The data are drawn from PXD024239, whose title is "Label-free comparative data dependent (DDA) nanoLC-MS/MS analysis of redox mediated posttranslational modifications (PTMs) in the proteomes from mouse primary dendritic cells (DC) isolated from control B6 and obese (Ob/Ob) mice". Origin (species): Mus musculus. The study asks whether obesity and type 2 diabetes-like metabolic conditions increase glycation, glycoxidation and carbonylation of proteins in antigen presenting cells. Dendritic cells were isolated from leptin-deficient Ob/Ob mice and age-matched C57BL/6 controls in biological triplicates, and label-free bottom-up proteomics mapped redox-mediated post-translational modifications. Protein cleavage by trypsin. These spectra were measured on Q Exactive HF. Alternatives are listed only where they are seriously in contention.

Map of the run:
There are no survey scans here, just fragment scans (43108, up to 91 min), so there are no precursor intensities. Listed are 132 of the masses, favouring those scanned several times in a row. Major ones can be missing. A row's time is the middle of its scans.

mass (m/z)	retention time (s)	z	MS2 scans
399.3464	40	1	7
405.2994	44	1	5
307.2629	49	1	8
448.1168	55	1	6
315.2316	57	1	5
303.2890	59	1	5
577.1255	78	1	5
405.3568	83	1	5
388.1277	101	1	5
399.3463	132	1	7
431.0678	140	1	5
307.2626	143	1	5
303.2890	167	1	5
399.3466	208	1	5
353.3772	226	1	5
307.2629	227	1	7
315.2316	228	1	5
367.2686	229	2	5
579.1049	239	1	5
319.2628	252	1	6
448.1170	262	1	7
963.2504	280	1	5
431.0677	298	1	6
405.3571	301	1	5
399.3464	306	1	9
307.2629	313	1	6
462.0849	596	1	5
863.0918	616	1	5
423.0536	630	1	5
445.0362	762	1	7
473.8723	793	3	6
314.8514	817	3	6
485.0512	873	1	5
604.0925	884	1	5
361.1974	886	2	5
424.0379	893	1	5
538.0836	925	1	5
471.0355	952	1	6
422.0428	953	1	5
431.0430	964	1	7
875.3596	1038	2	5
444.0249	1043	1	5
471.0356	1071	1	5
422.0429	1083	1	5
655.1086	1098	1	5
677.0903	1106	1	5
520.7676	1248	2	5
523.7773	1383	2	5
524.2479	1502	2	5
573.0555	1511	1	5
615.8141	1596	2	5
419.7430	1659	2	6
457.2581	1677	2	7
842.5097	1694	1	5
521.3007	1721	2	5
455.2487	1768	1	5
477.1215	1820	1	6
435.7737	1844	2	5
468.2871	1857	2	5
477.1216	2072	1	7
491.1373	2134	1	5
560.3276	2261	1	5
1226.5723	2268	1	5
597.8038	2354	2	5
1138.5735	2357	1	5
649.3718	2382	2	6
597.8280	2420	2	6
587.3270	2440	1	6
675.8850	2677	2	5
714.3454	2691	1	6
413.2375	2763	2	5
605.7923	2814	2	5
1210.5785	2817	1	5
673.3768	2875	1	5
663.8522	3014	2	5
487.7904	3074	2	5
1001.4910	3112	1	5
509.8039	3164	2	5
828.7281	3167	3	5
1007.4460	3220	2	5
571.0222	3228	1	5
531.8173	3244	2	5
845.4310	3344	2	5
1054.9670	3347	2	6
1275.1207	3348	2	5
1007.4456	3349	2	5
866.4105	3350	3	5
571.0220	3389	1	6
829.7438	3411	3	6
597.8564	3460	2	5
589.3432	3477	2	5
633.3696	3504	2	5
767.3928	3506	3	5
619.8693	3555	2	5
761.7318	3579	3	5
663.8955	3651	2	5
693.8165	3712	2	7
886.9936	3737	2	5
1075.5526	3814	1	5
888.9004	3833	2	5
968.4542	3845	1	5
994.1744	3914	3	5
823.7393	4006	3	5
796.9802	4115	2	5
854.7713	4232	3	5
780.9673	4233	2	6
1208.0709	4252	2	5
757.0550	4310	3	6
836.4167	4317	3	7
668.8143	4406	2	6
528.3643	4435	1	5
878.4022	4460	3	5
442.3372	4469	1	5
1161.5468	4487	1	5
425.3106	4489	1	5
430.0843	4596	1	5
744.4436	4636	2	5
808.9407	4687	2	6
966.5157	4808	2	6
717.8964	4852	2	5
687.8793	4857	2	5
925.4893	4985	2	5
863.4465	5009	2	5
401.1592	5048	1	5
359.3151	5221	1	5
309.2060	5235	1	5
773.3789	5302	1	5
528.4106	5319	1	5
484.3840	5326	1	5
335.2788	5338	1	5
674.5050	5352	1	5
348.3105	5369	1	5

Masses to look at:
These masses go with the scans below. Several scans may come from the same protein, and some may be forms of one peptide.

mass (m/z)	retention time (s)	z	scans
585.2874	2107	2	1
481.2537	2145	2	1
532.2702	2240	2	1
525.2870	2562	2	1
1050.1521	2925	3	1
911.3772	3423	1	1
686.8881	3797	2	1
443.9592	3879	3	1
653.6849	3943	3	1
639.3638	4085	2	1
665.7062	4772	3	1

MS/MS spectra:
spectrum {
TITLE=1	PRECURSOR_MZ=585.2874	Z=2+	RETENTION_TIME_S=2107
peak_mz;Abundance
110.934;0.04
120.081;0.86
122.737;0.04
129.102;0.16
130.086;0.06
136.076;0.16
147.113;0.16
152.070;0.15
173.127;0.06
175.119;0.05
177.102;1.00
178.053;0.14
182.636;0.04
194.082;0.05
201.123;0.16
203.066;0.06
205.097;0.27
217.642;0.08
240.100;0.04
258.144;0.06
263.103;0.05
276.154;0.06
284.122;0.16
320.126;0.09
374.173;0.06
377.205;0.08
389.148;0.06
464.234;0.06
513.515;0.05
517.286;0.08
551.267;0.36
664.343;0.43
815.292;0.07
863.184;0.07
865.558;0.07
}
Proposed peptide: GFDSVISSTEK (confident, 99%)
Peak labels: {"177.102": "a2", "120.081": "F immonium", "664.343": "y6", "551.267": "y5", "205.097": "b2", "201.123": "IS internal", "129.102": "y1-18", "147.113": "y1", "320.126": "b3", "377.205": "y3", "276.154": "y2", "389.148": "b4-18", "130.086": "y1-17", "258.144": "y2-18", "464.234": "y4", "173.127": "IS-28 internal", "203.066": "DS internal", "263.103": "FD internal"}

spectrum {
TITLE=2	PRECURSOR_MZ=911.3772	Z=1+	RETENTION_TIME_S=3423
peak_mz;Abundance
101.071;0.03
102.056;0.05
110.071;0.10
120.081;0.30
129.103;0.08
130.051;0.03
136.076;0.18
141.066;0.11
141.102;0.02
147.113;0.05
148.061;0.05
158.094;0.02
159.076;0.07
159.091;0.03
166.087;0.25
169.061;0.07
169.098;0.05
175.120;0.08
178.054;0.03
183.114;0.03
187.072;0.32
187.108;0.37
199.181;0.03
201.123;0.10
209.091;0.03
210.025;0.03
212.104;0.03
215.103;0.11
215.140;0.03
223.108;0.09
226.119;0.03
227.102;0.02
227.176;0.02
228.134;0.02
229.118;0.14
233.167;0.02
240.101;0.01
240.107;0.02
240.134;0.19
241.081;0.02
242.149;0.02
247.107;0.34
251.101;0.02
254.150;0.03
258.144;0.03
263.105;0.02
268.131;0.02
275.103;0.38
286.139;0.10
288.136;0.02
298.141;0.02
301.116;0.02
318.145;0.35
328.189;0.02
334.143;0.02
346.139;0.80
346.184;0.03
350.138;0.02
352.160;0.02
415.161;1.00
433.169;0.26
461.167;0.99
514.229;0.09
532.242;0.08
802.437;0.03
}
Proposed peptide: [Gln->pyro-Glu]-QYADVEGF (confident, 98%)
Peak labels: {"461.167": "b4", "346.139": "b3", "275.103": "b2", "187.108": "DV-28 internal", "318.145": "a3", "247.107": "a2", "187.072": "AD internal", "120.081": "F immonium", "166.087": "y1", "136.076": "Y immonium", "229.118": "VE internal", "215.103": "DV internal", "286.139": "ADV internal", "201.123": "VE-28 internal", "223.108": "y2", "159.076": "AD-28 internal", "102.056": "E immonium", "101.071": "Q immonium", "350.138": "YAD internal", "334.143": "y3-18"}

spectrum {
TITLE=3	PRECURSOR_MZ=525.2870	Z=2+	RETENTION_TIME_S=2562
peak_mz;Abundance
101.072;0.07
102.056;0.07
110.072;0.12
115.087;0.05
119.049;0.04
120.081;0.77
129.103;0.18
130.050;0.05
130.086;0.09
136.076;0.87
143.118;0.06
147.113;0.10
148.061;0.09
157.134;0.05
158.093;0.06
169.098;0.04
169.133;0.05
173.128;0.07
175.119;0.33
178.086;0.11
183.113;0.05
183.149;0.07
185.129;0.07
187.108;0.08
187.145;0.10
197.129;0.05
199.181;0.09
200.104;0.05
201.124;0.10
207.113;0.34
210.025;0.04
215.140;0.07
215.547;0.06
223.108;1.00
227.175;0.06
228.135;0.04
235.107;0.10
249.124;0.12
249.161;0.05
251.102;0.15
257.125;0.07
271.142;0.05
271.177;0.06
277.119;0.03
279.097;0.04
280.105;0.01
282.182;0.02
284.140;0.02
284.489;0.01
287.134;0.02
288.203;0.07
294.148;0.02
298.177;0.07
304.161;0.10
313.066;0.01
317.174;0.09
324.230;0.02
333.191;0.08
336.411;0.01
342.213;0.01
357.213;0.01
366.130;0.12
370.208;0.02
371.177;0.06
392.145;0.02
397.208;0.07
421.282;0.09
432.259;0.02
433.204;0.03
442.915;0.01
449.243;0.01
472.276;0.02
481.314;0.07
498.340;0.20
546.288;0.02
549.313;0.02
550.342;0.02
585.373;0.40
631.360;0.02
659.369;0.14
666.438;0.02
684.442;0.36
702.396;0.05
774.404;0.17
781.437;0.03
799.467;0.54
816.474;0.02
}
Proposed peptide: SYDVSPLLR (confident, 99%)
Peak labels: {"223.108": "a2", "136.076": "Y immonium", "799.467": "y7", "585.373": "y5", "684.442": "y6", "175.119": "y1", "498.340": "y4", "251.102": "b2", "366.130": "b3", "199.181": "LL-28 internal", "187.108": "VS internal", "481.314": "y4-17", "288.203": "y2", "298.177": "SPL internal", "227.175": "LL internal", "271.177": "y2-17", "158.093": "y1-17", "169.098": "VS-18 internal", "279.097": "YD internal", "324.230": "PLL internal"}

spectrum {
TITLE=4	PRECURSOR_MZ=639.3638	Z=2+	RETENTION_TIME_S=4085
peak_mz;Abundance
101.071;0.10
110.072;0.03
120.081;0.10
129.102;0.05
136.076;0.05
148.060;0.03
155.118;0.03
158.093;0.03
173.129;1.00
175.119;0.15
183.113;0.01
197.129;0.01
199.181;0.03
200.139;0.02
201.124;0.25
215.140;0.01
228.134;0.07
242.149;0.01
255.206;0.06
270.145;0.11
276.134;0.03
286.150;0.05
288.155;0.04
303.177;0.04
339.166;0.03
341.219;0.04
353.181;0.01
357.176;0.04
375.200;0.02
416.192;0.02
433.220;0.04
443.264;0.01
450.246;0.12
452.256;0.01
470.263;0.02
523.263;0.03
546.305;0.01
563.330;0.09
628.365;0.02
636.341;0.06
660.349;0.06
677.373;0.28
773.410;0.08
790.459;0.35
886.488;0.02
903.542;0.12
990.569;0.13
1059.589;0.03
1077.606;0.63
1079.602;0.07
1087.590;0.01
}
Proposed peptide: TVSSLLNLFQR (confident, 99%)
Peak labels: {"173.129": "a2", "1077.606": "y9", "790.459": "y6", "677.373": "y5", "201.124": "b2", "175.119": "y1", "990.569": "y8", "903.542": "y7", "450.246": "y3", "270.145": "b3-18", "120.081": "F immonium", "101.071": "Q immonium", "563.330": "y4", "228.134": "LN internal", "660.349": "y5-17", "286.150": "y2-17", "303.177": "y2", "341.219": "LLN internal", "433.220": "y3-17", "357.176": "b4-18", "288.155": "b3", "1059.589": "y9-18", "276.134": "FQ internal", "158.093": "y1-17", "200.139": "LN-28 internal", "375.200": "NLF internal", "470.263": "b5-18", "546.305": "y4-17", "183.113": "b2-18"}

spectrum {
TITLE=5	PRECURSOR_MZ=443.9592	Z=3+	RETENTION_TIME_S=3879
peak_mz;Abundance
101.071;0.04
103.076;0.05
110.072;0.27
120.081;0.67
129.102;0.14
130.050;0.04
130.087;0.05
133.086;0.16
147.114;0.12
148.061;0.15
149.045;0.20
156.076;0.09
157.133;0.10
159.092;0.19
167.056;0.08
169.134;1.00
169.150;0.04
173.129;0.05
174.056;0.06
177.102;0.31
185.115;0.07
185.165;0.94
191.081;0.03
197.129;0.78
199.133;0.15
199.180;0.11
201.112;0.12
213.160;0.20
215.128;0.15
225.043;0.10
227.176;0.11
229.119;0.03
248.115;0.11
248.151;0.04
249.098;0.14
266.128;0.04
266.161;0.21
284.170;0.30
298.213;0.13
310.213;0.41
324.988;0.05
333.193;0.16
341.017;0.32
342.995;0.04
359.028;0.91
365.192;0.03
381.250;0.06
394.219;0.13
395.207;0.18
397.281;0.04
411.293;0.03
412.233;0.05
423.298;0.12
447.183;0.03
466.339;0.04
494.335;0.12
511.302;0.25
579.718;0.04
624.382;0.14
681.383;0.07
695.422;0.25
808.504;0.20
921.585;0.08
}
Proposed peptide: LVPVLLAIVQHK (confident, 99%)
Peak labels: {"185.165": "a2", "310.213": "b3", "284.170": "y2", "110.072": "H immonium", "695.422": "y6", "511.302": "y4", "266.161": "y2-18", "213.160": "b2", "808.504": "y7", "395.207": "y3-17", "129.102": "y1-18", "624.382": "y5", "394.219": "y3-18", "298.213": "LLA internal", "494.335": "PVLLA internal", "147.114": "y1", "423.298": "PVLL internal", "921.585": "y8", "130.087": "y1-17", "412.233": "y3", "397.281": "VLLA internal", "101.071": "Q immonium", "365.192": "VQH internal"}

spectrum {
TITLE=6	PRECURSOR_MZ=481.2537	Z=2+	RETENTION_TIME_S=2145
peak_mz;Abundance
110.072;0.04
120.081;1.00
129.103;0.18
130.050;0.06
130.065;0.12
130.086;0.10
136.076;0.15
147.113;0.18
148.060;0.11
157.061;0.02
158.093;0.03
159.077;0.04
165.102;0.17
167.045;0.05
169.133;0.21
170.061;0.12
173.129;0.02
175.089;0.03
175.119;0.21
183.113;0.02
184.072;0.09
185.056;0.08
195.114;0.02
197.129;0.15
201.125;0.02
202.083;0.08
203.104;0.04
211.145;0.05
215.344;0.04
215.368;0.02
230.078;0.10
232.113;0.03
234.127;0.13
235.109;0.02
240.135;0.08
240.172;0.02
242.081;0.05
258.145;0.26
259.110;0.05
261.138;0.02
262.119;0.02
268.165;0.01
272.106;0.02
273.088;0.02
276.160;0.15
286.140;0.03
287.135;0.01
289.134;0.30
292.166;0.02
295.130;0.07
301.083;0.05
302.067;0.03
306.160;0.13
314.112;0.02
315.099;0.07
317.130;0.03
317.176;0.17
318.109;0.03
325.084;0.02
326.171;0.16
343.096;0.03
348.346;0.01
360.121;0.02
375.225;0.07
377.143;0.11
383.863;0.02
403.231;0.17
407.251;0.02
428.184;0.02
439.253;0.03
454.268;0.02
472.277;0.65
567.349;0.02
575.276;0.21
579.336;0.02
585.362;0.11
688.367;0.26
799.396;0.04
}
Proposed peptide: NDFLPVEK (confident, 99%)
Peak labels: {"120.081": "F immonium", "472.277": "y4", "258.145": "y2-18", "147.113": "y1", "129.103": "y1-18", "326.171": "PVE internal", "585.362": "y5", "377.143": "b3", "230.078": "b2", "130.086": "y1-17", "202.083": "a2", "375.225": "y3", "439.253": "LPVE internal", "360.121": "b3-17", "567.349": "y5-18", "454.268": "y4-18"}

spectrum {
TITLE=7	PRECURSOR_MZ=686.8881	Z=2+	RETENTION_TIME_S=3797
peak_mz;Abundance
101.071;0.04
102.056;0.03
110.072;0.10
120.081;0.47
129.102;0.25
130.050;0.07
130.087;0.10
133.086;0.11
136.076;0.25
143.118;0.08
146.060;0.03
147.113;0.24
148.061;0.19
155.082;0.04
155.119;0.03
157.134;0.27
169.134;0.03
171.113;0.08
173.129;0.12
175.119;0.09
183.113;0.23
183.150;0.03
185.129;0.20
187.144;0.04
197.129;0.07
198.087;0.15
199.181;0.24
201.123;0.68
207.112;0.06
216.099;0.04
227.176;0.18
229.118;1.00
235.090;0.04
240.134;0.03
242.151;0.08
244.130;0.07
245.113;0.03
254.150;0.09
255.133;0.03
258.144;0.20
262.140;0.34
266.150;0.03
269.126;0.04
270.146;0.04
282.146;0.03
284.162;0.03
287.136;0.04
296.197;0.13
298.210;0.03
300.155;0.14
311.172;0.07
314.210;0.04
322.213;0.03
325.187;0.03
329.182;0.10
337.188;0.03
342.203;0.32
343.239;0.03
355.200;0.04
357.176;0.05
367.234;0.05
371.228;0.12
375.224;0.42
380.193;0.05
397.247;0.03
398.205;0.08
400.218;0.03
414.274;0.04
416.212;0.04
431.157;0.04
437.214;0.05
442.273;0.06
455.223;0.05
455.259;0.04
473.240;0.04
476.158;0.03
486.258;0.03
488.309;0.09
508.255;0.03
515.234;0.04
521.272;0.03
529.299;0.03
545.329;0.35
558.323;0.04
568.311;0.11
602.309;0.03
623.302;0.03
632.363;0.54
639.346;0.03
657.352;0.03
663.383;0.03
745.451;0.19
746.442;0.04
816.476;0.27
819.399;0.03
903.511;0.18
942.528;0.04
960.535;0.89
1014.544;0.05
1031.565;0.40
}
Proposed peptide: IDLAGSALSGILDK (confident, 99%)
Peak labels: {"229.118": "b2", "960.535": "y10", "201.123": "a2", "632.363": "y6", "375.224": "y3", "1031.565": "y11", "545.329": "y5", "262.140": "y2", "342.203": "b3", "157.134": "LA-28 internal", "816.476": "y8", "129.102": "y1-18", "147.113": "y1", "199.181": "IL-28 internal", "258.144": "LSG internal", "185.129": "LA internal", "745.451": "y7", "227.176": "IL internal", "903.511": "y9", "198.087": "AGS-18 internal", "300.155": "DLA internal", "371.228": "LSGI internal", "130.087": "y1-17", "329.182": "LAGS internal", "488.309": "y4", "242.151": "LAG internal", "143.118": "GI-28 internal", "171.113": "GI internal", "244.130": "y2-18", "357.176": "DLAG internal", "1014.544": "y11-17", "216.099": "AGS internal", "942.528": "y10-18", "287.136": "AGSA internal", "314.210": "a3", "240.134": "LSG-18 internal", "245.113": "y2-17"}

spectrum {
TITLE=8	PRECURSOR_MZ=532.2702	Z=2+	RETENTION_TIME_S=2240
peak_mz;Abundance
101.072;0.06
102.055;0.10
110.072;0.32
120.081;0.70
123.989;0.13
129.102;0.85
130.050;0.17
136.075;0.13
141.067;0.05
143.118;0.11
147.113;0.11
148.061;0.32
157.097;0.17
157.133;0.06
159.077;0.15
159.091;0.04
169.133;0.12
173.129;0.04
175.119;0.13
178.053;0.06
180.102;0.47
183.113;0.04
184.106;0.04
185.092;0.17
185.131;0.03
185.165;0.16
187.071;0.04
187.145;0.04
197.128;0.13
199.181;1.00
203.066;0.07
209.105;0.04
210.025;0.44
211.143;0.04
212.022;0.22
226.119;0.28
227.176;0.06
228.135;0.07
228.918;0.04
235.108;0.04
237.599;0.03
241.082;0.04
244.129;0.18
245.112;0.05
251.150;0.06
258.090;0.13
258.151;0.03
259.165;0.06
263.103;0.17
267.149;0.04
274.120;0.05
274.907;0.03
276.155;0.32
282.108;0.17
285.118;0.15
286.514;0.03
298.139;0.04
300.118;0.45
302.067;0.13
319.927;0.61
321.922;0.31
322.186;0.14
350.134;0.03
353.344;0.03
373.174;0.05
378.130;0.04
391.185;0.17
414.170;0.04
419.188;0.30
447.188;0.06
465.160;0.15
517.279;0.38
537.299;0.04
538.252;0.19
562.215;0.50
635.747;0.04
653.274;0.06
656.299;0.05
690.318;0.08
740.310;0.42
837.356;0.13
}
Proposed peptide: LLPSDFDKE (confident, 99%)
Peak labels: {"199.181": "a2", "120.081": "F immonium", "562.215": "PSDFD internal", "300.118": "PSD internal", "740.310": "y6", "276.155": "y2", "148.061": "y1", "419.188": "y7^2", "538.252": "y4", "130.050": "y1-18", "282.108": "PSD-18 internal", "391.185": "y3", "465.160": "SDFD internal", "837.356": "y7", "102.055": "E immonium", "447.188": "PSDF internal", "227.176": "b2", "653.274": "y5", "373.174": "y3-18", "378.130": "DFD internal", "350.134": "SDF internal"}

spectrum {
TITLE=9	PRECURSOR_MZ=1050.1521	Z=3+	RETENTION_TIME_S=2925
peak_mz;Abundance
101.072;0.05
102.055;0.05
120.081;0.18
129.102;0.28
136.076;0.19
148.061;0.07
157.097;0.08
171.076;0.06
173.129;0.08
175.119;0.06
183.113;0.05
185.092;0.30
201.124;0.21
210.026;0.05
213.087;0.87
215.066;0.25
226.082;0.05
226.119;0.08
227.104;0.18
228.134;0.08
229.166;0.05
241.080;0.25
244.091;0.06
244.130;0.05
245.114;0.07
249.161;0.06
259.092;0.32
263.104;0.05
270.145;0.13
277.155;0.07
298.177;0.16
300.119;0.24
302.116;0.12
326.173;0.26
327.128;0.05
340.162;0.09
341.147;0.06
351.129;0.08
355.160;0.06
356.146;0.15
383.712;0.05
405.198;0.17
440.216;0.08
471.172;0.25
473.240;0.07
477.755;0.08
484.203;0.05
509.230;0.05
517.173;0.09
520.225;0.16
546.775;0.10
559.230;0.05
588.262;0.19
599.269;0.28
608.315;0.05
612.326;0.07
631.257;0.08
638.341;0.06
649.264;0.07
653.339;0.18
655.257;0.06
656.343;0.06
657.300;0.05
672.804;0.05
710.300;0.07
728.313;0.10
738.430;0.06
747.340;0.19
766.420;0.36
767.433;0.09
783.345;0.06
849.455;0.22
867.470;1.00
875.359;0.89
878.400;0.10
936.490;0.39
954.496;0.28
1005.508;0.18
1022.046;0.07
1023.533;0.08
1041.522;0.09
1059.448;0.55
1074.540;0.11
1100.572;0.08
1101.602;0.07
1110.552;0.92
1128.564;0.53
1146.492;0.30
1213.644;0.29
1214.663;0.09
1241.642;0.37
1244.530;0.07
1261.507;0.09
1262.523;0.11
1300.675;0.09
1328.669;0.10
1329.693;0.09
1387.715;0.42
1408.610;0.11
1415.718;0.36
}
Proposed peptide: RPPSQSLTSSSLSSPDIFDSPSPEEDKEE (confident, 99%)
Peak labels: {"867.470": "b8", "1110.552": "b11-18", "875.359": "y7", "213.087": "PD internal", "1059.448": "y9", "1128.564": "b11", "1387.715": "a14", "936.490": "b9-18", "1241.642": "b12", "1415.718": "b14", "766.420": "b7", "259.092": "y2-18", "1146.492": "y10", "185.092": "PS internal", "954.496": "b9", "599.269": "PEEDK internal", "326.173": "PDI internal", "471.172": "PEED internal", "300.119": "SPD internal", "849.455": "b8-18", "201.124": "SL internal", "588.262": "PDIFD internal", "653.339": "b6", "227.104": "PE internal", "120.081": "F immonium", "405.198": "y3", "520.225": "y4", "356.146": "PEE internal", "1328.669": "b13", "728.313": "PEEDKE internal", "1261.507": "y11", "1041.522": "b10", "1023.533": "b10-18", "173.129": "SL-28 internal", "1100.572": "a11", "157.097": "PS-28 internal", "631.257": "y11^2", "477.755": "b9^2", "612.326": "b12-18^2", "148.061": "y1", "649.264": "y5", "473.240": "PDIF internal", "655.257": "PSPEED internal", "738.430": "a7", "656.343": "b13-17^2", "183.113": "SL-18 internal", "383.712": "b7^2", "244.130": "DK internal", "102.055": "E immonium", "263.104": "FD internal", "101.072": "Q immonium"}

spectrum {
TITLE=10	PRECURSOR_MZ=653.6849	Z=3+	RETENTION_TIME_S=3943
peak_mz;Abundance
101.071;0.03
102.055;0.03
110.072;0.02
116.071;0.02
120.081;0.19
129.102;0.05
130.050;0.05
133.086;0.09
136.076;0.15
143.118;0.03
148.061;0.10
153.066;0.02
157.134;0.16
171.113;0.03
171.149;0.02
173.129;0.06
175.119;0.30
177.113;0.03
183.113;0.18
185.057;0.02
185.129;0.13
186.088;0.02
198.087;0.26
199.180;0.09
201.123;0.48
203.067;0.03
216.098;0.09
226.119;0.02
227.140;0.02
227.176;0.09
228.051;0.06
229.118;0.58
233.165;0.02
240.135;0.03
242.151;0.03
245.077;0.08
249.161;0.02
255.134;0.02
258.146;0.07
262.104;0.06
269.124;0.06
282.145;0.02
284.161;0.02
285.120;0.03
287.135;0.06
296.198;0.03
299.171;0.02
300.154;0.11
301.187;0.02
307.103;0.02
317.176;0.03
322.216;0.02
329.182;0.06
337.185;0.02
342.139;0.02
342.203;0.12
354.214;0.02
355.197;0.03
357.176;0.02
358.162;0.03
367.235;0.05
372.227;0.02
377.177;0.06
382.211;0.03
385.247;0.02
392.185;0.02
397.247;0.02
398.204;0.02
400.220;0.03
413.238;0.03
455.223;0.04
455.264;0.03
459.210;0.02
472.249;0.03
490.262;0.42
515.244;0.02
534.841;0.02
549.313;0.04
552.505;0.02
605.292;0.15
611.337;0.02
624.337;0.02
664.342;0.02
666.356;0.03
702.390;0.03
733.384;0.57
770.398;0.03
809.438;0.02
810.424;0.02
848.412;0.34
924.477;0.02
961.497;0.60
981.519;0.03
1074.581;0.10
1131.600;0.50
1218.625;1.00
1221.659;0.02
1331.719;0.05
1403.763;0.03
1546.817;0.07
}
Against scan 7, this peptide measures about 586.27 Da heavier. Recurring here: scan 7's b2 and b3. Shifted by that mass: scan 7's y1 to 733.384 (y6 here), y2 to 848.412 (y7 here), y3 to 961.497 (y8 here), y4 to 1074.581 (y9 here), y5 to 1131.600 (y10 here).
Proposed peptide: IDLAGSALSGILDKDLSDR (confident, 99%)
Peak labels: {"1218.625": "y11", "961.497": "y8", "229.118": "b2", "733.384": "y6", "1131.600": "y10", "201.123": "a2", "490.262": "y4", "848.412": "y7", "175.119": "y1", "198.087": "AGS-18 internal", "157.134": "LA-28 internal", "605.292": "y5", "185.129": "LA internal", "342.203": "b3", "300.154": "DLA internal", "1074.581": "y9", "216.098": "AGS internal", "199.180": "IL-28 internal", "227.176": "IL internal", "1546.817": "y15", "258.146": "LSG internal", "329.182": "LAGS internal", "287.135": "AGSA internal", "377.177": "y3", "1331.719": "y12", "413.238": "b4", "143.118": "GI-28 internal", "240.135": "LSG-18 internal", "666.356": "y12^2", "171.113": "GI internal", "242.151": "LAG internal", "203.067": "SD internal", "472.249": "y4-18", "185.057": "SD-18 internal", "357.176": "DLAG internal", "385.247": "a4"}

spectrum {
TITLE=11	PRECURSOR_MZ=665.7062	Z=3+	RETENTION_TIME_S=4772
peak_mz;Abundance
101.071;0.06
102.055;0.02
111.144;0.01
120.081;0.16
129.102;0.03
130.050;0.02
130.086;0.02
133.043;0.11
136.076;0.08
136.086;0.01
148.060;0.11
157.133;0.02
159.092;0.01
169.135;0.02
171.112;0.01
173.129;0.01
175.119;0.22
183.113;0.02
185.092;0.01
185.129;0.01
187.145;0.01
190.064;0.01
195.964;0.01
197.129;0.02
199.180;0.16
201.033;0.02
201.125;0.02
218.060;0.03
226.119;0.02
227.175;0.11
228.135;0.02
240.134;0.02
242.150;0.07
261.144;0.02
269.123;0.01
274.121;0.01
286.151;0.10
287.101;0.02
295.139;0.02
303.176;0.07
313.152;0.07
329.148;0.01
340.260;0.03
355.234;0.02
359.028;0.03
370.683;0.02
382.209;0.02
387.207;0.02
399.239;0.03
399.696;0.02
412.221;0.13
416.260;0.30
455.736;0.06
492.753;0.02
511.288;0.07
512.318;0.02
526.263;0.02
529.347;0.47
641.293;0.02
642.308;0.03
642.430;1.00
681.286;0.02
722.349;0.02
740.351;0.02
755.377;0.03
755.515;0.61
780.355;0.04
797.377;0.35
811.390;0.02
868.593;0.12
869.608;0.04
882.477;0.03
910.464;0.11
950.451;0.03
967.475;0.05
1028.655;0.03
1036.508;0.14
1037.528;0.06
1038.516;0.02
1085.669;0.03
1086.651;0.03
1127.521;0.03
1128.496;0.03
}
Proposed peptide: VPSQVNDGLGC[Carbamidomethyl]LIILLQR (confident, 99%)
Peak labels: {"642.430": "y5", "755.515": "y6", "529.347": "y4", "797.377": "b8", "416.260": "y3", "175.119": "y1", "199.180": "LI-28 internal", "412.221": "b4", "868.593": "y7", "227.175": "LI internal", "133.043": "C(cam) immonium", "910.464": "b9", "286.151": "y2-17", "511.288": "b5", "313.152": "PSQ internal", "242.150": "LQ internal", "303.176": "y2", "101.071": "Q immonium", "967.475": "b10", "780.355": "b8-17", "399.239": "y3-17", "340.260": "LII internal", "1085.669": "y9", "1127.521": "b11", "950.451": "b10-17", "218.060": "GC[Carbamidomethyl] internal", "512.318": "y4-17", "197.129": "b2", "295.139": "PSQ-18 internal", "722.349": "b7-18", "526.263": "PSQVN internal", "228.135": "QV internal", "740.351": "b7", "641.293": "PSQVND internal", "169.135": "a2", "355.234": "LLQ internal", "387.207": "C[Carbamidomethyl]LI internal", "287.101": "NDG internal", "185.092": "PS internal", "190.064": "GC[Carbamidomethyl]-28 internal", "329.148": "VND internal", "274.121": "C[Carbamidomethyl]L internal", "171.112": "GL internal"}

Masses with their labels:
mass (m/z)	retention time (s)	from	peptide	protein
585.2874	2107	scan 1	GFDSVISSTEK	Sh3kbp1
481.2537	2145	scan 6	NDFLPVEK	Sh3kbp1
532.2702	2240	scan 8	LLPSDFDKE	Sh3kbp1
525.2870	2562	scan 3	SYDVSPLLR	Heatr1
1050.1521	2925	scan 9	RPPSQSLTSSSLSSPDIFDSPSPEEDKEE	Sh3kbp1
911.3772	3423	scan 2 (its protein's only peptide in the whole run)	[Gln->pyro-Glu]-QYADVEGF	Hnrnpk (or a close relative) (rests on one peptide)
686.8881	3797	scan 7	IDLAGSALSGILDK	Sh3kbp1
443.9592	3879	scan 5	LVPVLLAIVQHK	Heatr1
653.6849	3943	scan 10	IDLAGSALSGILDKDLSDR	Sh3kbp1
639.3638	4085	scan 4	TVSSLLNLFQR	Heatr1
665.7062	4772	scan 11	VPSQVNDGLGC[Carbamidomethyl]LIILLQR	Heatr1

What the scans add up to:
- Scans 1, 6, 7, 8, 9 and 10: 6 peptides of SH3 domain-containing kinase-binding protein 1 (Sh3kbp1, Q8R550). These scans cover residues 279-286, 369-377, 483-501, 509-519 and 534-562 of its 709 residues.
- Scans 3, 4, 5 and 11: 4 peptides of HEAT repeat-containing protein 1 (Heatr1, G3X9B1). These scans cover residues 293-310, 340-348, 553-563 and 1643-1654 of its 2143 residues.